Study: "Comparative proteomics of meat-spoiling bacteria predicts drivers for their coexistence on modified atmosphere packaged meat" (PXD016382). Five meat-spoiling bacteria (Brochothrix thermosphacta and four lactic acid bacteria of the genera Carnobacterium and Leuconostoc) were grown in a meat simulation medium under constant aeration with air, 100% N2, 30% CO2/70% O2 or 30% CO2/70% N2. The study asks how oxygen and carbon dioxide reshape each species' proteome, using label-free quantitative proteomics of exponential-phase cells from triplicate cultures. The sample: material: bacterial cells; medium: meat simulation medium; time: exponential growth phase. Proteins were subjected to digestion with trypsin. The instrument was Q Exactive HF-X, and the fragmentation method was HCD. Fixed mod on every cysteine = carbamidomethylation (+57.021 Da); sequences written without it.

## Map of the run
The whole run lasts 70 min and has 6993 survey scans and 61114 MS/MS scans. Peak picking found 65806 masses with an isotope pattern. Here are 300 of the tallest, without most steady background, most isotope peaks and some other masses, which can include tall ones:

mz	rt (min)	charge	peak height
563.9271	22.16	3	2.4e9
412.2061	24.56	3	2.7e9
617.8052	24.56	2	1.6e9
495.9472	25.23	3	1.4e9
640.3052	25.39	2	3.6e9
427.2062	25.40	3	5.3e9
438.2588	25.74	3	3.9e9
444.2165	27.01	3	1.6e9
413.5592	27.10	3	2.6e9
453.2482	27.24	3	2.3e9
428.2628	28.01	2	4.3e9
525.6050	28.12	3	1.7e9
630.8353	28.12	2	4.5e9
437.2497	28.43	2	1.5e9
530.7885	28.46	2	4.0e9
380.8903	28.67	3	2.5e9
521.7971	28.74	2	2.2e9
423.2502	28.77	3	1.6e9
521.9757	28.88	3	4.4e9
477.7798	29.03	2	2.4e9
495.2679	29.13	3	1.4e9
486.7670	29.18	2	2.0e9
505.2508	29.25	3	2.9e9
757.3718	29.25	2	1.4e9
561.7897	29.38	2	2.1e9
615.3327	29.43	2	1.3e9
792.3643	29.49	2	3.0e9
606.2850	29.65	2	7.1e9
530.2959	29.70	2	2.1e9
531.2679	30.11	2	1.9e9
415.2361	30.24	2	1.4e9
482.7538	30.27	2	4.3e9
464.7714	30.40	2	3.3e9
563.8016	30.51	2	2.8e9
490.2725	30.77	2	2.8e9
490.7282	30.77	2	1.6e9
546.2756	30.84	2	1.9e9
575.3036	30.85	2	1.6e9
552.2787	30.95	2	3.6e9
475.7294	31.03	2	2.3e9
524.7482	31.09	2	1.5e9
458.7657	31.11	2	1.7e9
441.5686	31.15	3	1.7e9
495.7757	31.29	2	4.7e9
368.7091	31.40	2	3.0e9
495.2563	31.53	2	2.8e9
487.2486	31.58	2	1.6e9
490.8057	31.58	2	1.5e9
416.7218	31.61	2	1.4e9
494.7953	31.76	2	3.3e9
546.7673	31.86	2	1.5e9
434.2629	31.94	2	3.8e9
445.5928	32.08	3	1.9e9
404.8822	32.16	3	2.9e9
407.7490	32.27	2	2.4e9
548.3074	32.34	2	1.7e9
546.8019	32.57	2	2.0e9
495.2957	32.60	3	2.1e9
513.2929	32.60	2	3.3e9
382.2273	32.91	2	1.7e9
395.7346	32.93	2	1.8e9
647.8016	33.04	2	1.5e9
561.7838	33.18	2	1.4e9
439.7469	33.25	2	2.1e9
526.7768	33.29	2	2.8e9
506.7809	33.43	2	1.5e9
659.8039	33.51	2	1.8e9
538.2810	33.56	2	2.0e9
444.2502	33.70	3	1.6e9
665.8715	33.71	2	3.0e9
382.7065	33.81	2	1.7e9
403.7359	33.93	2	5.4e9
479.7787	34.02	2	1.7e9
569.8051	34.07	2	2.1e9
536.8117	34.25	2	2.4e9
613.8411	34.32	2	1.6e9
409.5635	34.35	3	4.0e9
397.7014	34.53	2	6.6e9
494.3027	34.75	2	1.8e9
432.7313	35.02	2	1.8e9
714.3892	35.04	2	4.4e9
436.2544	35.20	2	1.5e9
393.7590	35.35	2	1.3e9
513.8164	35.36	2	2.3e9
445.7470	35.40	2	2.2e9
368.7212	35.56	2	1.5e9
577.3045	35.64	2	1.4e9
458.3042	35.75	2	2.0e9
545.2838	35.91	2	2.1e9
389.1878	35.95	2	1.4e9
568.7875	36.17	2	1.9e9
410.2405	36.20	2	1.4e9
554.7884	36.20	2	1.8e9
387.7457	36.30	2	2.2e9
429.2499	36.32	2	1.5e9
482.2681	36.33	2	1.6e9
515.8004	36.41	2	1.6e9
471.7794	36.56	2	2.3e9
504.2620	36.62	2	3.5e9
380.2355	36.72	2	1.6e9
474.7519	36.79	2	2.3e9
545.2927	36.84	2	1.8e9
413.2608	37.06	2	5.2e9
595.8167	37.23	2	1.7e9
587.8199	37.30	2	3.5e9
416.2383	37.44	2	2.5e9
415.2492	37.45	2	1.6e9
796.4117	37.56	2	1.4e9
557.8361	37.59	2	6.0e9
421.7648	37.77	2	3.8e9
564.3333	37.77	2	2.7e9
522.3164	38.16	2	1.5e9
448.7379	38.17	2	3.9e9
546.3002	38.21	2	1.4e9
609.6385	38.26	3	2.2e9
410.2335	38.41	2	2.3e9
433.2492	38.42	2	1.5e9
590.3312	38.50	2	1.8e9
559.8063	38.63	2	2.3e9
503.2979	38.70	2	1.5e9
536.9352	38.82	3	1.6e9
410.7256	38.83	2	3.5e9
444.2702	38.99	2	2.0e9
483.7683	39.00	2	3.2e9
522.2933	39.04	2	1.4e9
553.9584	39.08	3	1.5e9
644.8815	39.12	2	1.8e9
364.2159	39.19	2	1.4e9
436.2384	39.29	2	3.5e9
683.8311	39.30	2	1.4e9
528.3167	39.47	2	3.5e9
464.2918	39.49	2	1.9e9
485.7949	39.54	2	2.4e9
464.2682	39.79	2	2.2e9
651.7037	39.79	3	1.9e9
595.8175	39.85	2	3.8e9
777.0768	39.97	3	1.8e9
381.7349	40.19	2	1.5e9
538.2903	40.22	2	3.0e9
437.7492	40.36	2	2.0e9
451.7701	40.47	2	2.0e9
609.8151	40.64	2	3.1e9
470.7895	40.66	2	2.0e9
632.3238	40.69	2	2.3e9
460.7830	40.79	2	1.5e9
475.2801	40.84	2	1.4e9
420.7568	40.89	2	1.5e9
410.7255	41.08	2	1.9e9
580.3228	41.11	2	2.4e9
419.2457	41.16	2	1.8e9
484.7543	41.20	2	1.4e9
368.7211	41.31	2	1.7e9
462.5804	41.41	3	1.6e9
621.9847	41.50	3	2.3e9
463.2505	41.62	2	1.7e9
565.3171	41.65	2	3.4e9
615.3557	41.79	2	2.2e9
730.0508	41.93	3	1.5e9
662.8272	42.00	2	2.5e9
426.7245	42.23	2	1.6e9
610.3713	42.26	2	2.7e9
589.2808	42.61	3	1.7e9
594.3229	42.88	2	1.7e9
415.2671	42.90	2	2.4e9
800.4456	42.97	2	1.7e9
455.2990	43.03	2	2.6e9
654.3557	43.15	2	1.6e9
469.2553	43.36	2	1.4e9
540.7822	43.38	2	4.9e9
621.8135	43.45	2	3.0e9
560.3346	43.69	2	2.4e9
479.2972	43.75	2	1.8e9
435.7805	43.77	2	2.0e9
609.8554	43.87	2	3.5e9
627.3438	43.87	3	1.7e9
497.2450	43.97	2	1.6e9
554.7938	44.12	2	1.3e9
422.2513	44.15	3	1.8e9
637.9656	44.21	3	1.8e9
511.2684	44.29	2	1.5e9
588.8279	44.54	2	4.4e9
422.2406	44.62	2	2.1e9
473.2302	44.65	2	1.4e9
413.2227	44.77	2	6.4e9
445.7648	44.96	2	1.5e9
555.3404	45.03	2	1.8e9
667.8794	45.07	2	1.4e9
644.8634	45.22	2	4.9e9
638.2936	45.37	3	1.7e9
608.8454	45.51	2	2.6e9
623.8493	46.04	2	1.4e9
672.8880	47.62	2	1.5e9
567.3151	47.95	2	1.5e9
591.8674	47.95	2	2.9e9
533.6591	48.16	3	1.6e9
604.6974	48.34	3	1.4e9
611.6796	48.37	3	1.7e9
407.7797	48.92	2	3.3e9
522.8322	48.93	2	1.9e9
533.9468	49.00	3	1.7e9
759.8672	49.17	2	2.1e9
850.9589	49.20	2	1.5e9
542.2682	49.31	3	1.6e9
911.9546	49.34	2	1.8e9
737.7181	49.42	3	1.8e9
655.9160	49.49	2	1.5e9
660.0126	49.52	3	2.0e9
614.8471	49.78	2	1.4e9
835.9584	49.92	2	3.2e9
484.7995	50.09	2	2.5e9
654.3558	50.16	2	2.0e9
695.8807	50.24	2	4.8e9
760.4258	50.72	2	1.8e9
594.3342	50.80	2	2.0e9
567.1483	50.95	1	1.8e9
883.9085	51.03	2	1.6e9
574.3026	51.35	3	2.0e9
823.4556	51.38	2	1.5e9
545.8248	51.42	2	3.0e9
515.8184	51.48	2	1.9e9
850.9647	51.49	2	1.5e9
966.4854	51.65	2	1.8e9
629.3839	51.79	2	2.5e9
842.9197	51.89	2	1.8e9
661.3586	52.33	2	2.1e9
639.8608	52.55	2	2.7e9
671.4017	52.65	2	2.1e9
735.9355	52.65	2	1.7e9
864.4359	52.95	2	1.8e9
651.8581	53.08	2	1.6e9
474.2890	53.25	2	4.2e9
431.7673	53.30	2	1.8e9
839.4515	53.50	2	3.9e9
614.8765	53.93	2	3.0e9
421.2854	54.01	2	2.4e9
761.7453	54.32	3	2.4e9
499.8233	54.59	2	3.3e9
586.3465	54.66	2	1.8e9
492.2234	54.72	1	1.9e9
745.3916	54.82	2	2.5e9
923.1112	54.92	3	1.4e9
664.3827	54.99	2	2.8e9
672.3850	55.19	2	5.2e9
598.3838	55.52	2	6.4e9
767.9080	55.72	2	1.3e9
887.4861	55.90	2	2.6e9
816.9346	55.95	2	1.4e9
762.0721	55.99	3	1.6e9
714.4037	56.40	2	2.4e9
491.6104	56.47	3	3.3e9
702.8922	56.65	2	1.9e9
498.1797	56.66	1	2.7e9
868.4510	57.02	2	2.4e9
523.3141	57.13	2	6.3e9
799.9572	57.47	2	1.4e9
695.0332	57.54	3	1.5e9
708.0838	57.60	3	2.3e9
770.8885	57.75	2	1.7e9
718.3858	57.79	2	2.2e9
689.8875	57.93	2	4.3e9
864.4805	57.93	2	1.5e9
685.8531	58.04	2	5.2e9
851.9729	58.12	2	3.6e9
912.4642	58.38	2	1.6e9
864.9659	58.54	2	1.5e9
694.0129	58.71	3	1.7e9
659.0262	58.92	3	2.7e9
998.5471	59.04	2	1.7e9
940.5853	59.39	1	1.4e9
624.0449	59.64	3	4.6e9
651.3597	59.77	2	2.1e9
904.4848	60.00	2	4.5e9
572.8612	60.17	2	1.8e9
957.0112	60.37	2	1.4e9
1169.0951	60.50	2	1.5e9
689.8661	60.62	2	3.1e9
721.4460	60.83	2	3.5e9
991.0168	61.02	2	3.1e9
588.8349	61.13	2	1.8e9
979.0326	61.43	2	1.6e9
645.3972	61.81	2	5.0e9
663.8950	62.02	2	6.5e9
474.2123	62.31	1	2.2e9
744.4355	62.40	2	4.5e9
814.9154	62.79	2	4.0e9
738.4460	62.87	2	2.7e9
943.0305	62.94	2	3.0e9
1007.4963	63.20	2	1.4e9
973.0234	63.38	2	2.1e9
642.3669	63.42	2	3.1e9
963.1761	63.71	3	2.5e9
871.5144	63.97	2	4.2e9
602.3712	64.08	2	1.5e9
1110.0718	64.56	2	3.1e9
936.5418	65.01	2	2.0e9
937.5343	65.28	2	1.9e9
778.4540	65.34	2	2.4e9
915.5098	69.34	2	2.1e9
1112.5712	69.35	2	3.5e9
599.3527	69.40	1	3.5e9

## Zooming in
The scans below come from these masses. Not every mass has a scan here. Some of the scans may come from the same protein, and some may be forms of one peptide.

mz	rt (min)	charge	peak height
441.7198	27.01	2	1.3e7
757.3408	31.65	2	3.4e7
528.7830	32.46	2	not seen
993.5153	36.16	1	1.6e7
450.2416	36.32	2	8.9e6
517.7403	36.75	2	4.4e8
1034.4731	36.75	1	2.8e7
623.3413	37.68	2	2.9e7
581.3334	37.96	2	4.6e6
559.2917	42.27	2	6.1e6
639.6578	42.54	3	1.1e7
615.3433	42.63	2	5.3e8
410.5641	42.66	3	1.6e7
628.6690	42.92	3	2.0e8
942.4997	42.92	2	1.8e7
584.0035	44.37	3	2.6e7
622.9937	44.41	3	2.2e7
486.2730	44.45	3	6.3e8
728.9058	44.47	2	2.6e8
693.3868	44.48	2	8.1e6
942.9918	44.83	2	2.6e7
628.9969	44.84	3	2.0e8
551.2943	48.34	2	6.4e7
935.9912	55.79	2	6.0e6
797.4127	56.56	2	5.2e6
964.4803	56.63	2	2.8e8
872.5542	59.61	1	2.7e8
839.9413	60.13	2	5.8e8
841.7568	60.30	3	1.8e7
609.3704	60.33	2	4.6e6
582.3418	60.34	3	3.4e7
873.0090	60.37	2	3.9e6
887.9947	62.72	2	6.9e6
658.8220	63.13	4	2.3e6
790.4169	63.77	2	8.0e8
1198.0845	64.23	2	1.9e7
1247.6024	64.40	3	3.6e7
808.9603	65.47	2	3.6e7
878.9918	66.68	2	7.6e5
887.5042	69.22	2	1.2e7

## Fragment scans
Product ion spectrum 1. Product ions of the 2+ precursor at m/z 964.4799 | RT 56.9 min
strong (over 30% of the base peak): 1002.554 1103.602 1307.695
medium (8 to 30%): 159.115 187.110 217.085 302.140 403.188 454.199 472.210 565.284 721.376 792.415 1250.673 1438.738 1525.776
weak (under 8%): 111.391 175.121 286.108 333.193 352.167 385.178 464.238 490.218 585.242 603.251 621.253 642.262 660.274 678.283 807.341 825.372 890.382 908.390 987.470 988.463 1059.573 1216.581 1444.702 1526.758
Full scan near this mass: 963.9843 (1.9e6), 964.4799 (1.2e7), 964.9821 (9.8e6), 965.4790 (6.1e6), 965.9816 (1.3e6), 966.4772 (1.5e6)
Putative peptide: SVDTSMGFTPLAGVTMGTR (0.99)
Protein: Acetate kinase (ackA, A0A2R8A1N6)
Annotation: y10 at 1002.554, y13 at 1307.695, y11 at 1103.602, y12 at 1250.673, y7 at 721.376, y14 at 1438.738, y5 at 565.284, b5-H2O at 472.210, y8 at 792.415, a2 at 159.115, DT internal at 217.085, b3 at 302.140, b2 at 187.110, b4 at 403.188, y15 at 1525.776, y3 at 333.193, b6-H2O at 603.251, b7-H2O at 660.274, b5 at 490.218, b4-H2O at 385.178, y1 at 175.121, y4 at 464.238, b8-H2O at 807.341, b9-H2O at 908.390, b7 at 678.283

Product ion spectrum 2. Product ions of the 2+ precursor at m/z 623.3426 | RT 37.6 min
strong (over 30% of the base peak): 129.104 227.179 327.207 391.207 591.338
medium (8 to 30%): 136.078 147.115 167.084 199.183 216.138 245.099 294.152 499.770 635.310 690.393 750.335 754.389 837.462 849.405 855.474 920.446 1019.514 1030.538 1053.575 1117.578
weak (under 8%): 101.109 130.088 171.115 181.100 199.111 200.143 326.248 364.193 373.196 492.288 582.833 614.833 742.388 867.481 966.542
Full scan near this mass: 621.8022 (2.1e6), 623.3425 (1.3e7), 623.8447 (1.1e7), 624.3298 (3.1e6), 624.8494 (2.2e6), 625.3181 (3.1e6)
Putative peptide: KSYLYSIPM(+15.99)K (0.99)
Protein: Acetate kinase (ackA, A0A2R8A1N6)
Annotation: y3 at 391.207, y1-H2O at 129.104, prec-CH4SO(2+) at 591.338, y3-CH4SO at 327.207, b7 at 855.474, y1 at 147.115, y6 at 754.389, y9 at 1117.578, y9-CH4SO at 1053.575, y2 at 294.152, b7-H2O at 837.462, b2 at 216.138, y6-CH4SO at 690.393, y8 at 1030.538, immonium Y at 136.078, y3-H2O at 373.196, y1-NH3 at 130.088, y7 at 867.481, b4 at 492.288, prec-NH3(2+) at 614.833, a1 at 101.109, b6 at 742.388, y8-CH4SO at 966.542, SYL internal at 364.193, b2-NH3 at 199.111
Probably co-isolated: ILVAVDGSEQSK [z=2] - b2 at 227.179, b3 at 326.248, y6 at 635.310, y7 at 750.335, y8 at 849.405, y9 at 920.446, y10 at 1019.514

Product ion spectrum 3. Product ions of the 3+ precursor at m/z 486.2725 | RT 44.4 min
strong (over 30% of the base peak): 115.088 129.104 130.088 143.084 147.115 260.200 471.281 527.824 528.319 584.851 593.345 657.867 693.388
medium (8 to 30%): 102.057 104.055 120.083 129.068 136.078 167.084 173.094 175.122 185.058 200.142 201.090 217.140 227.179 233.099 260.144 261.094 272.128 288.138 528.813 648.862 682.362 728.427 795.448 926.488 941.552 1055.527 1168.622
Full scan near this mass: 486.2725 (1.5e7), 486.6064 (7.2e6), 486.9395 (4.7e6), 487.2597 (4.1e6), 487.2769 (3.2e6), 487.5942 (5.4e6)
Putative peptide: AAEMLGRPLEELK (0.99)
Protein: Acetate kinase (ackA, A0A2R8A1N6)
Annotation: a2 at 115.088, b2 at 143.084, y11(2+) at 657.867, y2 at 260.200, y1 at 147.115, y10(2+) at 593.345, y9(2+) at 527.824, y8(2+) at 471.281, y1-H2O at 129.104, y12(2+) at 693.388, y1-NH3 at 130.088, b3 at 272.128, immonium E at 102.057, y11-H2O(2+) at 648.862, AE internal at 201.090, EM-CO internal at 233.099, immonium M at 104.055, y6 at 728.427, EM internal at 261.094, AE-CO internal at 173.094, y8 at 941.552

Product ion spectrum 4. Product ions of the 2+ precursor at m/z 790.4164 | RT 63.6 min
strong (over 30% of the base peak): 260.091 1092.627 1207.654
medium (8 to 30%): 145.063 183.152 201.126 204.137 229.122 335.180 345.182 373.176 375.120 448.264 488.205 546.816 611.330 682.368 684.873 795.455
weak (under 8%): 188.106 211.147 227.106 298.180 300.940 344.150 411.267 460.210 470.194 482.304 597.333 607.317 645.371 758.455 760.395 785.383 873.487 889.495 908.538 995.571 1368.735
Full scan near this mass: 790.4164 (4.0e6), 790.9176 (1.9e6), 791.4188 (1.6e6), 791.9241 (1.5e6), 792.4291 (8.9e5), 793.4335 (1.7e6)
Putative peptide: SGDIDPSLIAYLMGK (0.99)
Protein: Acetate kinase (ackA, A0A2R8A1N6)
Annotation: b3 at 260.091, y10 at 1092.627, y11 at 1207.654, a4 at 345.182, b5 at 488.205, y6 at 682.368, y7 at 795.455, y10(2+) at 546.816, y5 at 611.330, SL internal at 201.126, y4 at 448.264, y2 at 204.137, y3 at 335.180, b2 at 145.063, b4 at 373.176, DI internal at 229.122, y9 at 995.571, DID internal at 344.150, PSLIAY internal at 645.371, b5-H2O at 470.194, y8 at 908.538, PSL internal at 298.180, PSLI internal at 411.267, b8 at 785.383, a5 at 460.210, PSLIA internal at 482.304

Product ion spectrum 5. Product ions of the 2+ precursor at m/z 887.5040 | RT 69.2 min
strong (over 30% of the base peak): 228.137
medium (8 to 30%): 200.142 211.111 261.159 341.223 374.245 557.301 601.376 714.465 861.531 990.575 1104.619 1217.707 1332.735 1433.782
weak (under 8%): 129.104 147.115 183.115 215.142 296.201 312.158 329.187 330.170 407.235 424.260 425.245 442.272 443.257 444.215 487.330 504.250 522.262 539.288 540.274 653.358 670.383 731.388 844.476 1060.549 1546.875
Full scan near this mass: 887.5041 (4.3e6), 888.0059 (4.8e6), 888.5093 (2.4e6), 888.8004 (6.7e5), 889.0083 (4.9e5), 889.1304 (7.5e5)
Putative peptide: LNITDINEFINILNK (0.99)
Protein: Acetate kinase (ackA, A0A2R8A1N6)
Annotation: b2 at 228.137, y9 at 1104.619, y12 at 1433.782, y5 at 601.376, y3 at 374.245, b3 at 341.223, y11 at 1332.735, y2 at 261.159, b5 at 557.301, y7 at 861.531, a2 at 200.142, y10 at 1217.707, y8 at 990.575, y6 at 714.465, b2-NH3 at 211.111, b4 at 442.272, y4 at 487.330, ITD internal at 330.170, IT internal at 215.142, b9 at 1060.549, NITD internal at 444.215, y13 at 1546.875, b5-NH3 at 540.274, y1-H2O at 129.104, b4-NH3 at 425.245, b5-H2O at 539.288, b6 at 670.383, y1 at 147.115, b4-H2O at 424.260, b6-NH3 at 653.358, INEF internal at 504.250, ITDI internal at 443.257, NIT internal at 329.187, ITD-H2O internal at 312.158

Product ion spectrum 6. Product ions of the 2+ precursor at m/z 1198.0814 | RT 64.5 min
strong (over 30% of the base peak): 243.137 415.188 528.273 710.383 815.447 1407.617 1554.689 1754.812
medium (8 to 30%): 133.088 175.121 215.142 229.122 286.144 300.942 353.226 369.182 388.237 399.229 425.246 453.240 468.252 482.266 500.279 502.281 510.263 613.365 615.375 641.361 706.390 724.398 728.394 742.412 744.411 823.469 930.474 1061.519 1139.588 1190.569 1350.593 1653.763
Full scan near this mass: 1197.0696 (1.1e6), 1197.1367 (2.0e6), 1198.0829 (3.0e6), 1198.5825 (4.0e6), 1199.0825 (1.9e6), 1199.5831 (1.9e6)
Putative peptide: EIIDGITVFGCEMDAELNNVR (0.99)
Protein: Acetate kinase (ackA, A0A2R8A1N6)
Annotation: y13 at 1554.689, y12 at 1407.617, b5 at 528.273, y15 at 1754.812, y7 at 815.447, b2 at 243.137, a2 at 215.142, IDG internal at 286.144, b7-H2O at 724.398, y4 at 502.281, y8 at 930.474, y14 at 1653.763, y1 at 175.121, a6 at 613.365, y9 at 1061.519, y6 at 744.411, b5-H2O at 510.263, y10 at 1190.569, b6 at 641.361, b8-H2O at 823.469, y11 at 1350.593, a5 at 500.279, b7 at 742.412, y3 at 388.237, IIDG internal at 399.229, ID internal at 229.122, b4-H2O at 453.240

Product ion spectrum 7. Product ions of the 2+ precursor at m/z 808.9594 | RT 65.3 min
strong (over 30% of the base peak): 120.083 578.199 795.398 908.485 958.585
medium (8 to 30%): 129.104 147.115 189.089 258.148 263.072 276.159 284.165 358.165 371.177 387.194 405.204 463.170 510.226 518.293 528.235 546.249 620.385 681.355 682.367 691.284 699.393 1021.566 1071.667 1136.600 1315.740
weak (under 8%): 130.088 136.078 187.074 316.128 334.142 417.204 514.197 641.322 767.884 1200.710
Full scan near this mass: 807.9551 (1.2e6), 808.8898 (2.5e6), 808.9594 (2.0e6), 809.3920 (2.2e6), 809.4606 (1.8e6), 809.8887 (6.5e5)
Putative peptide: TSIDELPQIFNVLK (0.99)
Protein: UDP-phosphate galactose phosphotransferase (CKN69_01950, A0A2R7ZZK1)
Annotation: y8 at 958.585, immonium F at 120.083, IDE internal at 358.165, y1 at 147.115, b5-H2O at 528.235, y9 at 1071.667, b2 at 189.089, b3-H2O at 284.165, y11 at 1315.740, y5 at 620.385, PQIFNV internal at 699.393, b5 at 546.249, y1-H2O at 129.104, y10 at 1200.710, b6-H2O at 641.322, b4 at 417.204, y1-NH3 at 130.088
Probably co-isolated: EGFM(+15.99)DLLNYLEEK [z=2] - b2 at 187.074, y2 at 276.159, b3 at 334.142, y3 at 405.204, y4 at 518.293, y5 at 681.355, y6 at 795.398, y7 at 908.485, y8 at 1021.566, y9 at 1136.600

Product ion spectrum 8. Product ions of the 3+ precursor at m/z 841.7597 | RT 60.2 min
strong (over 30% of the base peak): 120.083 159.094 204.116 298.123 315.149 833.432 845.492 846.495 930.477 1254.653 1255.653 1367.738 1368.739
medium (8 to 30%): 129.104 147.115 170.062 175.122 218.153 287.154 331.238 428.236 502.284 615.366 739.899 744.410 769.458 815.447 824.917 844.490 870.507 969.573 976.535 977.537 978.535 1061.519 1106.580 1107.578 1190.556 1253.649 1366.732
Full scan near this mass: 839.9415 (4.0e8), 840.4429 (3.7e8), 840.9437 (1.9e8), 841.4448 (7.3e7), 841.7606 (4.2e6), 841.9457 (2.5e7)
Relative to scan 6, the neutral mass is about 128.11 Da heavier. Shared peaks include scan 6's y1, y4, y6, y7, y8, y9 and y10. Shifted by that mass: that scan's b6 to 769.458 (b7 here), b7 to 870.507 (b8 here).
Putative peptide: KEIIDGITVFGCEMDAELNNVR (0.90)
Protein: Acetate kinase (ackA, A0A2R8A1N6)
Annotation: y8 at 930.477, immonium F at 120.083, y5 at 615.366, y7 at 815.447, y6 at 744.410, b9 at 969.573, y9 at 1061.519, y4 at 502.284, b7 at 769.458, y1 at 175.122, b8 at 870.507, y10 at 1190.556

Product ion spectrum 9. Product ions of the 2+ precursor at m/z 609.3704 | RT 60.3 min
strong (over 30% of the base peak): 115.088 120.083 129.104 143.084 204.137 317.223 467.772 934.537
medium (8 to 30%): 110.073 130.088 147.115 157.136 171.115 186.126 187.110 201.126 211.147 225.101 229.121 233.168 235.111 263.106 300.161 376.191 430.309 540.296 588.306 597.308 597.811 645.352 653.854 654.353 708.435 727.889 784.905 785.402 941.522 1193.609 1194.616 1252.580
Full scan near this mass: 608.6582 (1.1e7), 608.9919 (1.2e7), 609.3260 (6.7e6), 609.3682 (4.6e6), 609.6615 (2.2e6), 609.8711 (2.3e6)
Putative peptide: IGLPESIFTIK (0.90)
Protein: Acetate kinase (ackA, A0A2R8A1N6)
Annotation: immonium F at 120.083, y8(2+) at 467.772, y8 at 934.537, y1-H2O at 129.104, y1 at 147.115, b2 at 171.115, y6 at 708.435, y1-NH3 at 130.088

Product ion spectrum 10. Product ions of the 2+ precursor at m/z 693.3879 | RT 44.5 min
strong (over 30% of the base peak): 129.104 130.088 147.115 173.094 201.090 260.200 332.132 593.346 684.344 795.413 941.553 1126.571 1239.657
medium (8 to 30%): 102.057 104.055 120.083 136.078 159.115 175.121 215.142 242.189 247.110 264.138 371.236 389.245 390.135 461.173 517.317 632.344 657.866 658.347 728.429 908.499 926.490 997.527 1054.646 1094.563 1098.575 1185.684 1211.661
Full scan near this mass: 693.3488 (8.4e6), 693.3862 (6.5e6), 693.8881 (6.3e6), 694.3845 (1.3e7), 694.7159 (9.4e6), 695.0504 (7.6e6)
Against scan 3, this peptide measures about 71.03 Da lighter. The two peak together, so the shorter may have broken off the longer in the ion source. The peaks in common include scan 3's y1, y2, y6, y8, y10(2+) and y11(2+). Shifted by that mass: that scan's b3 to 201.090 (b2 here).
Putative peptide: AEMLGRPLEELK (0.99)
Protein: Acetate kinase (ackA, A0A2R8A1N6)
Annotation: y1 at 147.115, b10 at 1126.571, y2 at 260.200, b2 at 201.090, y1-H2O at 129.104, y1-NH3 at 130.088, y10(2+) at 593.346, b11 at 1239.657, b3 at 332.132, a2 at 173.094, y8 at 941.553, b9 at 997.527, b6 at 658.347, immonium M at 104.055, y9 at 1054.646, y10 at 1185.684, y6 at 728.429, y3 at 389.245, y3-H2O at 371.236, immonium E at 102.057, a10 at 1098.575, a11 at 1211.661, y11(2+) at 657.866, y2-H2O at 242.189

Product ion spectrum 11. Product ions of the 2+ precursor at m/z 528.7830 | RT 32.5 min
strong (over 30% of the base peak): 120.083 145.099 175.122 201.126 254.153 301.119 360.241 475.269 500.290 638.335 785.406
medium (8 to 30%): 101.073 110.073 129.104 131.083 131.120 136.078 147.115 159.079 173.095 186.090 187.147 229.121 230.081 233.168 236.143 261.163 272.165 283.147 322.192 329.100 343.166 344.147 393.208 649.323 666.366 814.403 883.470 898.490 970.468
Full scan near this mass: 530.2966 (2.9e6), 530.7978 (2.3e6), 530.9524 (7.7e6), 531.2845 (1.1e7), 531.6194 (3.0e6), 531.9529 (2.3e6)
Putative peptide: GTIFYN(+0.98)GKR (0.99)
Protein: UDP-phosphate galactose phosphotransferase (CKN69_01950, A0A2R7ZZK1)
Annotation: y6 at 785.406, y5 at 638.335, y4 at 475.269, b3-H2O at 254.153, y3 at 360.241, immonium F at 120.083, y1 at 175.122, immonium Y at 136.078, b2 at 159.079, IF-CO internal at 233.168, b3 at 272.165, y7 at 898.490, a2 at 131.083, IF internal at 261.163, y6(2+) at 393.208

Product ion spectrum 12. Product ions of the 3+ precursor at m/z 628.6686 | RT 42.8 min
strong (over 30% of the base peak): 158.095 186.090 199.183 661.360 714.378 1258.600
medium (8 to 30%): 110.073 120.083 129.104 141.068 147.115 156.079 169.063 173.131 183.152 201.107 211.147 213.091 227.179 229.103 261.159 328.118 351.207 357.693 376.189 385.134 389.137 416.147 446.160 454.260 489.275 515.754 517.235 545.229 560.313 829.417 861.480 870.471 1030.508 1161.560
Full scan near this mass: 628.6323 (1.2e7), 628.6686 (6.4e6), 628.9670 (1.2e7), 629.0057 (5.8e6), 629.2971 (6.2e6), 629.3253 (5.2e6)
Putative peptide: LISCHLGNGASITAIDGGK (0.90)
Protein: Acetate kinase (ackA, A0A2R8A1N6)
Annotation: a2 at 199.183, y7 at 661.360, y1-H2O at 129.104, y9 at 861.480, y6 at 560.313, y3 at 261.159, y4 at 376.189, y5 at 489.275, immonium H at 110.073, b2 at 227.179, y17(2+) at 829.417, y1 at 147.115, SCH internal at 385.134
Probably co-isolated: NADDPIPMCGVPYHAAR [z=3] - b2 at 186.090, b4 at 416.147, y4 at 454.260, y6 at 714.378, y8 at 870.471, y9 at 1030.508, y11 at 1258.600

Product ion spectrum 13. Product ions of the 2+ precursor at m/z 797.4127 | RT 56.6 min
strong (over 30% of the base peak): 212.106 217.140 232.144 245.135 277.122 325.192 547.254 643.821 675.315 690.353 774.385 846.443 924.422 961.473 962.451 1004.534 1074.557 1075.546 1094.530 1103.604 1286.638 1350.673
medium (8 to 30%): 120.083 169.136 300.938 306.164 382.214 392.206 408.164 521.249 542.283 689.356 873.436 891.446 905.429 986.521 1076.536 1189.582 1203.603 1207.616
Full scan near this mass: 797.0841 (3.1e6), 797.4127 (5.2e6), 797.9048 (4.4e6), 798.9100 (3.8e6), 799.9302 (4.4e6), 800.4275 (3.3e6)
Putative peptide: ESGLLGLSEISSDMR (0.75); else another sequence or form (0.25)
Protein: Acetate kinase (ackA, A0A2R8A1N6), if the peptide is right
Annotation: y10 at 1094.530, y8 at 924.422, y11 at 1207.616, y2 at 306.164

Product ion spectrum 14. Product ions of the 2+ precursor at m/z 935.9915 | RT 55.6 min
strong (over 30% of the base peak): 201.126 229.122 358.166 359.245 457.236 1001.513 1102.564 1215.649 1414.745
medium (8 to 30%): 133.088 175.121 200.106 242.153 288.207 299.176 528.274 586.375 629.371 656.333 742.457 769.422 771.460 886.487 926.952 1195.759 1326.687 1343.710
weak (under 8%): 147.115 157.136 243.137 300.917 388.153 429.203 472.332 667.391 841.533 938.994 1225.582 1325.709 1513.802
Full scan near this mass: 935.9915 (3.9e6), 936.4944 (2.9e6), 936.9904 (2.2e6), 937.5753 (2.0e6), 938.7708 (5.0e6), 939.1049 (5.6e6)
Putative peptide: DLEVAQLTDDNANIALR (0.99)
Protein: Acetate kinase (ackA, A0A2R8A1N6)
Annotation: y10 at 1102.564, b3 at 358.166, y11 at 1215.649, b2 at 229.122, y13 at 1414.745, b4 at 457.236, y3 at 359.245, y9 at 1001.513, a2 at 201.126, y12 at 1343.710, b5 at 528.274, y1 at 175.121, y8 at 886.487, b6 at 656.333, y7 at 771.460, b7 at 769.422, y12-NH3 at 1326.687, VAQ internal at 299.176, y2 at 288.207, y5 at 586.375, QL internal at 242.153, AQ internal at 200.106, y4 at 472.332, LE internal at 243.137, y12-H2O at 1325.709

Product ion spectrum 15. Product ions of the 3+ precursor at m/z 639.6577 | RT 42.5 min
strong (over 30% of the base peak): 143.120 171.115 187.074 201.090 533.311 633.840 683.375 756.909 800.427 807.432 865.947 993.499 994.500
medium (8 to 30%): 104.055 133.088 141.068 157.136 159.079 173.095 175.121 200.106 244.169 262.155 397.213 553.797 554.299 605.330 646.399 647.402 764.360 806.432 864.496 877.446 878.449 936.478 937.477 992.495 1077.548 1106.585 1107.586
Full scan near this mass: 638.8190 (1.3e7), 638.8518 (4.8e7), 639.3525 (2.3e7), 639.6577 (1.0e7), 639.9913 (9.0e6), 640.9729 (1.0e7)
Putative peptide: GEMSFVGPRPSPLGNESR (0.90)
Protein: UDP-phosphate galactose phosphotransferase (CKN69_01950, A0A2R7ZZK1)
Annotation: y12(2+) at 633.840, y15(2+) at 800.427, y13(2+) at 683.375, y16(2+) at 865.947, y14(2+) at 756.909, b2 at 187.074, immonium M at 104.055, a2 at 159.079, y11(2+) at 605.330, y2 at 262.155, y1 at 175.121
Probably co-isolated: VALGECIGTTVR [z=2] - b2 at 171.115, y5 at 533.311, y6 at 646.399, y7 at 806.432, y9 at 992.495

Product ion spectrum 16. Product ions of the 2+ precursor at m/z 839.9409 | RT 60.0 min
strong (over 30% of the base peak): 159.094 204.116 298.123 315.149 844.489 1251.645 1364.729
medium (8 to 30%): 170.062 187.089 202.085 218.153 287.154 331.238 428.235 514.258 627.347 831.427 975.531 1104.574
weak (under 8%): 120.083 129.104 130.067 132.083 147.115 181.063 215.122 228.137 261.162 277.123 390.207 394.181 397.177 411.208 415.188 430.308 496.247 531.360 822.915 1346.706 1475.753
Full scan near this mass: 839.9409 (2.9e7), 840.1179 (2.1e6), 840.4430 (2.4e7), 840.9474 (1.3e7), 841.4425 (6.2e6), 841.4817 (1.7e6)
Putative peptide: WQLFEMPSETVIAK (0.99)
Protein: Acetate kinase (ackA, A0A2R8A1N6)
Annotation: b2 at 315.149, immonium W at 159.094, y8 at 844.489, b2-NH3 at 298.123, y12 at 1364.729, y11 at 1251.645, b3 at 428.235, y9 at 975.531, y10 at 1104.574, y2 at 218.153, y3 at 331.238, PSETVI internal at 627.347, prec-NH3(2+) at 831.427, PSETV internal at 514.258, a2 at 287.154, y5 at 531.360, immonium F at 120.083, FE internal at 277.123, y1 at 147.115, LFE internal at 390.207, LF internal at 261.162, b3-NH3 at 411.208, y4 at 430.308, PSET internal at 415.188, y13-NH3 at 1475.753, y1-H2O at 129.104

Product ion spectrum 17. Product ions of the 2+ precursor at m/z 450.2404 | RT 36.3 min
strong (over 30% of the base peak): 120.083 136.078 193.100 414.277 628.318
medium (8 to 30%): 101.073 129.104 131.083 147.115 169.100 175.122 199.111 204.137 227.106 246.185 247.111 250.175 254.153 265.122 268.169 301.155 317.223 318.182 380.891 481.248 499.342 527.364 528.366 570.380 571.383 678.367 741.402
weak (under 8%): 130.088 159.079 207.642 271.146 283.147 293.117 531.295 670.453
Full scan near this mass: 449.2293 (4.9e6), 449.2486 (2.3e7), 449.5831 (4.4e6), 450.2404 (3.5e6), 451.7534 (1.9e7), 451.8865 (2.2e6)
Relative to scan 11, the neutral mass is about 157.09 Da lighter. The peaks in common include that scan's b2. Shifted by that mass: scan 11's y4 to 318.182 (y3 here), y5 to 481.248 (y4 here), y6 to 628.318 (y5 here), y7 to 741.402 (y6 here).
Putative peptide: GTIFYNGK (0.99)
Protein: UDP-phosphate galactose phosphotransferase (CKN69_01950, A0A2R7ZZK1)
Annotation: immonium Y at 136.078, y5 at 628.318, immonium F at 120.083, y3 at 318.182, y1 at 147.115, y4 at 481.248, y1-H2O at 129.104, y2 at 204.137, a2 at 131.083, b3-H2O at 254.153, y3-NH3 at 301.155, y6 at 741.402, y1-NH3 at 130.088, b2 at 159.079

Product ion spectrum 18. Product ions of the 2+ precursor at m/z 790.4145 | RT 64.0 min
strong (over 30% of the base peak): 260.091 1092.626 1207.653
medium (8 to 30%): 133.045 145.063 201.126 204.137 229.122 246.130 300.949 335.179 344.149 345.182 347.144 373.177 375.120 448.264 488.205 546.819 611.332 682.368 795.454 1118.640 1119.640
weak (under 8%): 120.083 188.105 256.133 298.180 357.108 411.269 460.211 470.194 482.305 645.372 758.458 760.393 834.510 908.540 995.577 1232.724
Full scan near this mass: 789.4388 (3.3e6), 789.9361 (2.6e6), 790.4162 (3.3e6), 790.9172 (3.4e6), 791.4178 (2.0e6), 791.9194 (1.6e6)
The same precursor as scan 4 and at about the same time. The peaks in common include scan 4's y5, y6, y7, y8, y9, y10, y10(2+) and y11.
Putative peptide: SGDIDPSLIAYLMGK (0.99)
Protein: Acetate kinase (ackA, A0A2R8A1N6)
Annotation: b3 at 260.091, y10 at 1092.626, y11 at 1207.653, a4 at 345.182, y6 at 682.368, b5 at 488.205, y7 at 795.454, SL internal at 201.126, y2 at 204.137, DI internal at 229.122, y3 at 335.179, y4 at 448.264, y10(2+) at 546.819, b4 at 373.177, b2 at 145.063, y5 at 611.332, DID internal at 344.149, y9 at 995.577, PSLIAY internal at 645.372, b5-H2O at 470.194, PSLI internal at 411.269, PSLIA internal at 482.305, PSL internal at 298.180, a5 at 460.211, y8 at 908.540

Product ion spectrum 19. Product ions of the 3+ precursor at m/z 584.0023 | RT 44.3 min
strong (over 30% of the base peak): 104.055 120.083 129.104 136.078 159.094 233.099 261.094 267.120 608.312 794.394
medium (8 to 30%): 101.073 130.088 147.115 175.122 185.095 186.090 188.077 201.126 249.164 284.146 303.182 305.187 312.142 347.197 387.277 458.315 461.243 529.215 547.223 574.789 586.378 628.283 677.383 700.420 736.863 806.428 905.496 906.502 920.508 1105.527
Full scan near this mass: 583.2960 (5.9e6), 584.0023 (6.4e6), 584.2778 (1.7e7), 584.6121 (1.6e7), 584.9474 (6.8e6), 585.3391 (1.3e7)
Putative peptide: FSVKPGITGYNQAVLR (0.90)
Protein: UDP-phosphate galactose phosphotransferase (CKN69_01950, A0A2R7ZZK1)
Annotation: immonium F at 120.083, immonium Y at 136.078, y4 at 458.315, y6 at 700.420, y1 at 175.122, y5 at 586.378, immonium Q at 101.073, y3 at 387.277, y8 at 920.508

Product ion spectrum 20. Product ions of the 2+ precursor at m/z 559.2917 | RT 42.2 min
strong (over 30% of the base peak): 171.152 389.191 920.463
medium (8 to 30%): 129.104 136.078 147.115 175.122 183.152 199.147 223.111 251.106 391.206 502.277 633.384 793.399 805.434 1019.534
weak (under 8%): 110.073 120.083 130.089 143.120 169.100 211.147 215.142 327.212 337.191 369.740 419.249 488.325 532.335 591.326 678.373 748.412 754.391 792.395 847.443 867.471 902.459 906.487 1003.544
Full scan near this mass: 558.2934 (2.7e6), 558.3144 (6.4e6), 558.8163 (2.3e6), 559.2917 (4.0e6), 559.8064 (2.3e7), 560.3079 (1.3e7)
Against scan 2, this peptide measures about 128.10 Da lighter. Recurring here: that scan's y1, y3, y6 and y7.
Putative peptide: SYLYSIPM(+15.99)K (0.99)
Protein: Acetate kinase (ackA, A0A2R8A1N6)
Annotation: a2 at 223.111, y3 at 391.206, b2 at 251.106, y1-H2O at 129.104, immonium Y at 136.078, y1 at 147.115, y6 at 754.391, y7 at 867.471, y5 at 591.326, y1-NH3 at 130.089

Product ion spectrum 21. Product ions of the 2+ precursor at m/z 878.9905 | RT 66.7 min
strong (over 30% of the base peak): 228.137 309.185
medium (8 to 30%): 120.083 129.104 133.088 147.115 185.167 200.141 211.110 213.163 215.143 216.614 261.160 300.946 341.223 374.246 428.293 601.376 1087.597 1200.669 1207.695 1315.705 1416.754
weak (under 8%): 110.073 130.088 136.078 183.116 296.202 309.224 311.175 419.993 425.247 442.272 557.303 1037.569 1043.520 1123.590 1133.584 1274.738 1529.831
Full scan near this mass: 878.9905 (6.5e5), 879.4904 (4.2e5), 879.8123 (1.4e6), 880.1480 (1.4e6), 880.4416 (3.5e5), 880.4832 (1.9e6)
Against scan 5, this peptide measures about 17.03 Da lighter. Shared peaks include scan 5's b2, b3, b4, b5, y1, y2, y3 and y5. Moved by the same mass: that scan's b9 to 1043.520, y9 to 1087.597, y10 to 1200.669, y11 to 1315.705, y12 to 1416.754.
Putative peptide: LNITDIN(-17.03)EFINILNK (0.70); else another sequence or form (0.30)
Protein: Acetate kinase (ackA, A0A2R8A1N6), if the peptide is right
Annotation: b2 at 228.137, y12 at 1416.754, y11 at 1315.705, y9 at 1087.597, y3 at 374.246, immonium F at 120.083, b3 at 341.223, y2 at 261.160, a2 at 200.141, y5 at 601.376, y10 at 1200.669, y1 at 147.115, b2-NH3 at 211.110, y1-H2O at 129.104, IT internal at 215.143, y1-NH3 at 130.088, b5 at 557.303, y13 at 1529.831, b9 at 1043.520, b4 at 442.272, b4-NH3 at 425.247

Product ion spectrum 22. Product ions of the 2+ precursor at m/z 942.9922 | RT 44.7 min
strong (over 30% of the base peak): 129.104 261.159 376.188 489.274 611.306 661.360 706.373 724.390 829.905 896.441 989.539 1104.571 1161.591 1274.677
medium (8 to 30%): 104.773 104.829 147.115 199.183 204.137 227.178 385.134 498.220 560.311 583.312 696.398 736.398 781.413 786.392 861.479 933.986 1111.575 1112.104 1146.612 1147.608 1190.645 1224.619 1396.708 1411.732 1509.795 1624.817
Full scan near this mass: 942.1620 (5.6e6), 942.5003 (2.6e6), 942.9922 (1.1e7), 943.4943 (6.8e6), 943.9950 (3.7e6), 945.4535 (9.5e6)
Against scan 12, the neutral mass is about 0.99 Da heavier. Shared peaks include scan 12's b2, y1, y3, y4, y5, y6, y7 and y9. Shifted by that mass, divided by the ion's charge: that scan's y17(2+) to 829.905.
Putative peptide: LISCHLGN(+0.98)GASITAIDGGK (0.99)
Protein: Acetate kinase (ackA, A0A2R8A1N6)
Annotation: y13 at 1161.591, y3 at 261.159, y4 at 376.188, b6 at 724.390, y17(2+) at 829.905, b5 at 611.306, y11 at 989.539, b8 at 896.441, y14 at 1274.677, y15(2+) at 706.373, y7 at 661.360, y1-H2O at 129.104, y12 at 1104.571, y5 at 489.274, prec-H2O(2+) at 933.986, a5 at 583.312, y6 at 560.311, a6 at 696.398, b7 at 781.413, y16(2+) at 786.392, ISCH internal at 498.220, a2 at 199.183, y2 at 204.137, y1 at 147.115, SCH internal at 385.134, b16 at 1624.817, b15 at 1509.795, y9 at 861.479, b2 at 227.178, b14 at 1396.708, b12 at 1224.619, y15 at 1411.732

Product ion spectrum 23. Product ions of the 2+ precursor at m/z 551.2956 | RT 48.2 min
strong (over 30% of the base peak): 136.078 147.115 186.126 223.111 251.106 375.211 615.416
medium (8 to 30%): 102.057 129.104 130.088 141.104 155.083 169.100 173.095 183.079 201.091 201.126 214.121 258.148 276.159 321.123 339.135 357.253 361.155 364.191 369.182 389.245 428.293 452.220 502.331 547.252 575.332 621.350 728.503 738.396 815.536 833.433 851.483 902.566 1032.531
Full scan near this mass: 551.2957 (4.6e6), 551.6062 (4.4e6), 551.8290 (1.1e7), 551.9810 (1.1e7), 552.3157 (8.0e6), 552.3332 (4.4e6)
Against scan 20, this peptide measures about 15.99 Da lighter. The peaks in common include that scan's b2 and y1. Shifted by that mass: scan 20's y3 to 375.211, y5 to 575.332, y6 to 738.396, y7 to 851.483.
Putative peptide: SYLYSIPMK (0.99)
Protein: Acetate kinase (ackA, A0A2R8A1N6)
Annotation: a2 at 223.111, y3 at 375.211, immonium Y at 136.078, y1 at 147.115, b2 at 251.106, y1-H2O at 129.104, y6 at 738.396, y1-NH3 at 130.088, y7 at 851.483, SI internal at 201.126, y5 at 575.332, b3 at 364.191

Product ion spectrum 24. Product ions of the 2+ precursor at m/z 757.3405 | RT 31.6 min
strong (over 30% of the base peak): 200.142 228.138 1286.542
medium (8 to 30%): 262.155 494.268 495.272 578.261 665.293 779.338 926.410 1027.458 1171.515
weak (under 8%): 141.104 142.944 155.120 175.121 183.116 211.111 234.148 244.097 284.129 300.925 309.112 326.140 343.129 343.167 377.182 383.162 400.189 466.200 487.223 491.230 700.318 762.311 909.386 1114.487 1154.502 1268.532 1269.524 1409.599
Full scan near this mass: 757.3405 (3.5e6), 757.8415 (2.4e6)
Putative peptide: NIDGSTFNSSNDSR (0.99)
Protein: UDP-phosphate galactose phosphotransferase (CKN69_01950, A0A2R7ZZK1)
Annotation: a2 at 200.142, y12 at 1286.542, b2 at 228.138, y11 at 1171.515, y7 at 779.338, y2 at 262.155, y8 at 926.410, y9 at 1027.458, y6 at 665.293, y5 at 578.261, b3 at 343.167, y10 at 1114.487, y12-NH3 at 1269.524, y12-H2O at 1268.532, y7-NH3 at 762.311, b4 at 400.189, b3-NH3 at 326.140, y4 at 491.230, y1 at 175.121, y3 at 377.182, b2-NH3 at 211.111, b4-NH3 at 383.162, b5 at 487.223, y13(2+) at 700.318, y8-NH3 at 909.386

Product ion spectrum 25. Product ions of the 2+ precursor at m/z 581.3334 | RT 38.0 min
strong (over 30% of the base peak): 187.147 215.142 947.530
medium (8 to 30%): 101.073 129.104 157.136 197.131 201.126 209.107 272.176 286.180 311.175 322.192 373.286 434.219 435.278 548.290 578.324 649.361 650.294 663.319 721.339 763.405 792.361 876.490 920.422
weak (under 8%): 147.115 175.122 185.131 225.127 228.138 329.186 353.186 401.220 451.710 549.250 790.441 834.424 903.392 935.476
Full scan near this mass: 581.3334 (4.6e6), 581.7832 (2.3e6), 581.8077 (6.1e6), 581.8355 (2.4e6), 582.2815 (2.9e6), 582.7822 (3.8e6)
Putative peptide: TIAINAGSSSLK (0.99)
Protein: Acetate kinase (ackA, A0A2R8A1N6)
Annotation: a2 at 187.147, b2 at 215.142, y10 at 947.530, y8 at 763.405, b3 at 286.180, b2-H2O at 197.131, y9 at 876.490, y6 at 578.324, y7 at 649.361, y1-H2O at 129.104, SL internal at 201.126, IA-CO internal at 157.136, y1 at 147.115, IA internal at 185.131, IN internal at 228.138

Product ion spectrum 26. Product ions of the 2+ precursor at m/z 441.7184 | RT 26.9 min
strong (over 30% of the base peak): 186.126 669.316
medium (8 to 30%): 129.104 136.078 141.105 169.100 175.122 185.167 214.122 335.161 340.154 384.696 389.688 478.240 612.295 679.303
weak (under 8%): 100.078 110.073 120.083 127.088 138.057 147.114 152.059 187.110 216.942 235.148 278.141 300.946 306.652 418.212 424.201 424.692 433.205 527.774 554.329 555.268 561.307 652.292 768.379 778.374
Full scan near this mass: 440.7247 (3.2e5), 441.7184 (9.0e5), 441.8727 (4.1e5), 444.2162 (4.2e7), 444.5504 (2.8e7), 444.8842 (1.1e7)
Putative peptide: no confident match

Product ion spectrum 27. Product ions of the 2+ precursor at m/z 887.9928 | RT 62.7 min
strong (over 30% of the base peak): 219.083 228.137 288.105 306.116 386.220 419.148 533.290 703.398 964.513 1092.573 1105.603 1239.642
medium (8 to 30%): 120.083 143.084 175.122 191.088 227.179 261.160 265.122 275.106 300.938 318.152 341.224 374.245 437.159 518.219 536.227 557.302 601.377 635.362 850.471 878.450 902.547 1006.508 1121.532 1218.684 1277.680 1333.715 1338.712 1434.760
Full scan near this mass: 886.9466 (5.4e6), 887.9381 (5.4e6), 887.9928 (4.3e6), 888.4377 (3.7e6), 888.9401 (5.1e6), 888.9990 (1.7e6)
Against scan 5, this peptide measures about 0.98 Da heavier. The peaks in common include scan 5's b2, b3, b5, y2, y3 and y5. Moved by the same mass: scan 5's y9 to 1105.603, y10 to 1218.684, y11 to 1333.715, y12 to 1434.760.
Putative peptide: LNITDIN(+0.98)EFINILNK (0.90)
Protein: Acetate kinase (ackA, A0A2R8A1N6)
Annotation: b2 at 228.137, y9 at 1105.603, immonium F at 120.083, y12 at 1434.760, b3 at 341.224, y11 at 1333.715, b5 at 557.302, y3 at 374.245, y5 at 601.377, y2 at 261.160, y10 at 1218.684

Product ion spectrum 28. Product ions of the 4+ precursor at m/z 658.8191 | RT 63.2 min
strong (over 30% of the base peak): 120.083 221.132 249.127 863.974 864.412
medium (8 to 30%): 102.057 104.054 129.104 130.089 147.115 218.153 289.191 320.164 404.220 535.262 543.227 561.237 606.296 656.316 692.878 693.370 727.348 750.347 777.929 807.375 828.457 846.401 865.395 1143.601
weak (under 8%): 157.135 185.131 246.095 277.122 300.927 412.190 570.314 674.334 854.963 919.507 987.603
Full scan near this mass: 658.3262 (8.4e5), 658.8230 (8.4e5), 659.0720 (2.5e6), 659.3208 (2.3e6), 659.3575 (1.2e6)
Putative peptide: no reliable match

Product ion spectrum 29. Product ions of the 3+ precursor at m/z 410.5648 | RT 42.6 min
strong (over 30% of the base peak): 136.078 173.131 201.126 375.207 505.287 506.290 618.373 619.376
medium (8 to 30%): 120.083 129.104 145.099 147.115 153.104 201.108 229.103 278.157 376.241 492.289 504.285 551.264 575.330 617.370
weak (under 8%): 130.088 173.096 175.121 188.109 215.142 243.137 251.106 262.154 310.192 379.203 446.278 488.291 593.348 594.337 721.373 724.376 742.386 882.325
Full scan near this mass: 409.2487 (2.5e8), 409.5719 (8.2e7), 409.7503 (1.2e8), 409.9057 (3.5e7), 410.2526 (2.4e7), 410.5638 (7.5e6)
Compared with scan 2, this peptide measures about 16.00 Da lighter. Recurring here: that scan's b4, b6 and y1. Moved by the same mass: scan 2's y2 to 278.157, y3 to 375.207.
Putative peptide: KSYLYSIPMK (0.99)
Protein: Acetate kinase (ackA, A0A2R8A1N6)
Annotation: immonium Y at 136.078, y3 at 375.207, y1 at 147.115, b4 at 492.289, y2 at 278.157, y1-H2O at 129.104, y5 at 575.330, y3(2+) at 188.109, y1-NH3 at 130.088, y6-NH3 at 721.373, b6 at 742.386, b3 at 379.203, b6-H2O at 724.376

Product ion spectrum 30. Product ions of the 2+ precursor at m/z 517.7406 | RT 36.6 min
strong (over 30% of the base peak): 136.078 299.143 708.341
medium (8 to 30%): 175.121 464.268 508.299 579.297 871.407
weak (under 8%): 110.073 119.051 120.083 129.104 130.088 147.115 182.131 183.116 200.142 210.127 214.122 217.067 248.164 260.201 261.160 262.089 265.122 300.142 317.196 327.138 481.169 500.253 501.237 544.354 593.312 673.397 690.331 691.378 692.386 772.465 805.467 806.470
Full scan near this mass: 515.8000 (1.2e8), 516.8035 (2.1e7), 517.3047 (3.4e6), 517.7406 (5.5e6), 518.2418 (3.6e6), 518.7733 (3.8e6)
Putative peptide: YYEDFAAR (0.99)
Protein: Acetate kinase (ackA, A0A2R8A1N6)
Annotation: immonium Y at 136.078, y6 at 708.341, a2 at 299.143, y4 at 464.268, y7 at 871.407, y5 at 579.297, y1 at 175.121, b2 at 327.138, y6-H2O at 690.331, y3 at 317.196, immonium F at 120.083

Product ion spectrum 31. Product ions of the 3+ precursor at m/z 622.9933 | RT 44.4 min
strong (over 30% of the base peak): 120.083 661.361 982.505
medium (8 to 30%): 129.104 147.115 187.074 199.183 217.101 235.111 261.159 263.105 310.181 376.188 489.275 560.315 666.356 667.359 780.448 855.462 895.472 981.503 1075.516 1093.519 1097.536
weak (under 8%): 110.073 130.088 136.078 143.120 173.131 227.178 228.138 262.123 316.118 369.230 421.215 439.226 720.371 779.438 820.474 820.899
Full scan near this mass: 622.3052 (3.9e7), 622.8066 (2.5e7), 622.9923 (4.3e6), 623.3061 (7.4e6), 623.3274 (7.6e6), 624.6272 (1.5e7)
Putative peptide: LISCHLGN(-17.03)GASITAIDGGK (0.30); else another sequence or form (0.70)
Protein: Acetate kinase (ackA, A0A2R8A1N6), if the peptide is right
Annotation: y7 at 661.361, a2 at 199.183, y6 at 560.315, y3 at 261.159, y4 at 376.188, b11-H2O at 1075.516, y1 at 147.115, b11 at 1093.519, y5 at 489.275, y1-H2O at 129.104, y17(2+) at 820.899, b2 at 227.178, y1-NH3 at 130.088, immonium H at 110.073

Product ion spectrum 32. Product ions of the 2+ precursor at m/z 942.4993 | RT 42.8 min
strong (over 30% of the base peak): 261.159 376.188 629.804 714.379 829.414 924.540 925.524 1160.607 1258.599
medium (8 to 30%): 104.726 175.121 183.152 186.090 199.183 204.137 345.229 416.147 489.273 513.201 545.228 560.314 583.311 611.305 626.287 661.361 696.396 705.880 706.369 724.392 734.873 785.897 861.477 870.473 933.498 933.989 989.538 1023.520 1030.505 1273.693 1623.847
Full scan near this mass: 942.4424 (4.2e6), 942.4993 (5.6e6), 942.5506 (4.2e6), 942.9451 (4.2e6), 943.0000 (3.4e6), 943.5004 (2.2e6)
The same neutral mass as scan 12, in a different charge state and at about the same time. Shared peaks include that scan's y3, y4, y5, y6, y7, y9 and y17(2+).
Putative peptide: LISCHLGNGASITAIDGGK (0.99)
Protein: Acetate kinase (ackA, A0A2R8A1N6)
Annotation: y3 at 261.159, y13 at 1160.607, y4 at 376.188, y17(2+) at 829.414, b6 at 724.392, prec-NH3(2+) at 933.989, b5 at 611.305, y7 at 661.361, y14 at 1273.693, y5 at 489.273, y15(2+) at 705.880, prec-H2O(2+) at 933.498, y6 at 560.314, a5 at 583.311, y11 at 989.538, y16(2+) at 785.897, a6 at 696.396, a2 at 199.183, y9 at 861.477, y2 at 204.137, b16 at 1623.847, b10 at 1023.520
Probably co-isolated: NADDPIPMCGVPYHAAR [z=2] - y1 at 175.121, b2 at 186.090, b4 at 416.147, b5 at 513.201, b6 at 626.287, y6 at 714.379, y8 at 870.473, y9 at 1030.505, y11 at 1258.599

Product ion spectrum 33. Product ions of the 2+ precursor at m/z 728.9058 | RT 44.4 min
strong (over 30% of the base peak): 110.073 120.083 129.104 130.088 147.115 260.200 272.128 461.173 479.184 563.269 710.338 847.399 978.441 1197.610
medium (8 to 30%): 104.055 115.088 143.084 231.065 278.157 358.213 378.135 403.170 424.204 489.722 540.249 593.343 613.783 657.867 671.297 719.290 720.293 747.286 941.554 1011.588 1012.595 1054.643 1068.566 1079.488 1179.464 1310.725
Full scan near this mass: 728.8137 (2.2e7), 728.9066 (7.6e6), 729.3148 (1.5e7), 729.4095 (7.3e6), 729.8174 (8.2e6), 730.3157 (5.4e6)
The same neutral mass as scan 3, in a different charge state and at about the same time. Recurring here: scan 3's b2, b3, y1, y2, y8, y10(2+) and y11(2+).
Putative peptide: AAEMLGRPLEELK (0.99)
Protein: Acetate kinase (ackA, A0A2R8A1N6)
Annotation: y1 at 147.115, y1-H2O at 129.104, b11 at 1197.610, y2 at 260.200, y1-NH3 at 130.088, b3 at 272.128, b2 at 143.084, immonium M at 104.055, y8 at 941.554, b10 at 1068.566, y11(2+) at 657.867, b4 at 403.170, y9 at 1054.643, a2 at 115.088, y10(2+) at 593.343
Probably co-isolated: DDFTMHFGNNMK [z=2] - b2 at 231.065, y2 at 278.157, b3 at 378.135, b4 at 479.184, y5 at 563.269, y6 at 710.338, b6 at 747.286, y7 at 847.399, y8 at 978.441, y9 at 1079.488, b10 at 1179.464

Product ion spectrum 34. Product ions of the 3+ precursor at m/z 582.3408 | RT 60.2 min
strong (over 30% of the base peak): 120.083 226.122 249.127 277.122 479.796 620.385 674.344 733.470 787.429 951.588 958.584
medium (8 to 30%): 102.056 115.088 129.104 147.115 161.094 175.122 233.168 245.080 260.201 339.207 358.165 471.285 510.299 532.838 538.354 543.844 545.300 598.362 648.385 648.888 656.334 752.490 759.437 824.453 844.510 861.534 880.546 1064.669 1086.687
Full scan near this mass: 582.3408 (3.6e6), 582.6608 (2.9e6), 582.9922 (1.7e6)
Compared with scan 7, the neutral mass is about 128.10 Da heavier. Shared peaks include scan 7's y1, y5 and y8. Shifted by that mass: scan 7's b4 to 545.300 (b5 here), b5 to 674.344 (b6 here).
Putative peptide: KTSIDELPQIFNVLK (0.99)
Protein: UDP-phosphate galactose phosphotransferase (CKN69_01950, A0A2R7ZZK1)
Annotation: immonium F at 120.083, y8(2+) at 479.796, b7 at 787.429, b6 at 674.344, y8 at 958.584, PQ internal at 226.122, y5 at 620.385, y6 at 733.470, y7 at 861.534, y8-NH3(2+) at 471.285, IDE internal at 358.165, y1 at 147.115, y1-H2O at 129.104, DE internal at 245.080, b5 at 545.300, b6-H2O at 656.334, a7 at 759.437, LPQ internal at 339.207, y2 at 260.201, immonium E at 102.056, y7-NH3 at 844.510
Probably co-isolated: FETATMLAQTIHLLR [z=3] - y1 at 175.122, b2 at 277.122, y4 at 538.354, y6 at 752.490, y7 at 880.546, y8 at 951.588, y9 at 1064.669

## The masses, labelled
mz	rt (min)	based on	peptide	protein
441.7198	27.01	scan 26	no label	-
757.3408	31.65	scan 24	NIDGSTFNSSNDSR	UDP-phosphate galactose phosphotransferase (A0A2R7ZZK1)
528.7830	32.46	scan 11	GTIFYN(+0.98)GKR	UDP-phosphate galactose phosphotransferase (A0A2R7ZZK1)
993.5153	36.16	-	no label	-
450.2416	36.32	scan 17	GTIFYNGK	UDP-phosphate galactose phosphotransferase (A0A2R7ZZK1)
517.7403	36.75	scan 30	YYEDFAAR	ackA
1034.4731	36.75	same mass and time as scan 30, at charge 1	YYEDFAAR	ackA
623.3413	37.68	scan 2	KSYLYSIPM(+15.99)K	ackA
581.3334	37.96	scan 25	TIAINAGSSSLK	ackA
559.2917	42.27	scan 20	SYLYSIPM(+15.99)K	ackA
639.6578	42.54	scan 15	GEMSFVGPRPSPLGNESR	UDP-phosphate galactose phosphotransferase (A0A2R7ZZK1)
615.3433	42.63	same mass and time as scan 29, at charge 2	KSYLYSIPMK	ackA
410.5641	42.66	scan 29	KSYLYSIPMK	ackA
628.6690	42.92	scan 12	LISCHLGNGASITAIDGGK	ackA
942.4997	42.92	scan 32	LISCHLGNGASITAIDGGK	ackA
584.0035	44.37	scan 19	FSVKPGITGYNQAVLR	UDP-phosphate galactose phosphotransferase (A0A2R7ZZK1)
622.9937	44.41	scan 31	LISCHLGN(-17.03)GASITAIDGGK (only a guess)	ackA, if the peptide is right
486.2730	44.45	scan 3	AAEMLGRPLEELK	ackA
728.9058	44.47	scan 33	AAEMLGRPLEELK	ackA
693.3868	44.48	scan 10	AEMLGRPLEELK	ackA
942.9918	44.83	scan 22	LISCHLGN(+0.98)GASITAIDGGK	ackA
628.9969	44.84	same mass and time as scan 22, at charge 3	LISCHLGN(+0.98)GASITAIDGGK	ackA
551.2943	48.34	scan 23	SYLYSIPMK	ackA
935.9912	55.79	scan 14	DLEVAQLTDDNANIALR	ackA
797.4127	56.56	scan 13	ESGLLGLSEISSDMR (uncertain)	ackA, if the peptide is right
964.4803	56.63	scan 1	SVDTSMGFTPLAGVTMGTR	ackA
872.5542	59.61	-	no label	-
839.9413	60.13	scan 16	WQLFEMPSETVIAK	ackA
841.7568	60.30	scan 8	KEIIDGITVFGCEMDAELNNVR	ackA
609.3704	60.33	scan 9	IGLPESIFTIK	ackA
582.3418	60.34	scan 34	KTSIDELPQIFNVLK	UDP-phosphate galactose phosphotransferase (A0A2R7ZZK1)
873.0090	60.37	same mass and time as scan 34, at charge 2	KTSIDELPQIFNVLK	UDP-phosphate galactose phosphotransferase (A0A2R7ZZK1)
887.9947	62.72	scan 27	LNITDIN(+0.98)EFINILNK	ackA
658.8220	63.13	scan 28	no label	-
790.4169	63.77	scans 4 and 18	SGDIDPSLIAYLMGK	ackA
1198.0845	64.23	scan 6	EIIDGITVFGCEMDAELNNVR	ackA
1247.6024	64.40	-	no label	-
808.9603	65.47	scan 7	TSIDELPQIFNVLK	UDP-phosphate galactose phosphotransferase (A0A2R7ZZK1)
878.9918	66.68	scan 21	LNITDIN(-17.03)EFINILNK (uncertain)	ackA, if the peptide is right
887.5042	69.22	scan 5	LNITDINEFINILNK	ackA

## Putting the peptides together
- Scans 1, 2, 3, 4, 5, 6, 8, 9, 10, 12, 14, 16, 18, 20, 22, 23, 25, 27, 29, 30, 32 and 33: 15 peptides of Acetate kinase (ackA, A0A2R8A1N6). These scans cover residues 4-29, 35-45, 157-174, 190-270, 286-302 and 340-361 of its 396 residues. Scans 13, 21 and 31 may belong here too.
- Scans 7, 11, 15, 17, 19, 24 and 34: 7 peptides of UDP-phosphate galactose phosphotransferase (CKN69_01950, A0A2R7ZZK1). These scans cover residues 39-47, 72-85, 95-127 and 136-151 of its 195 residues.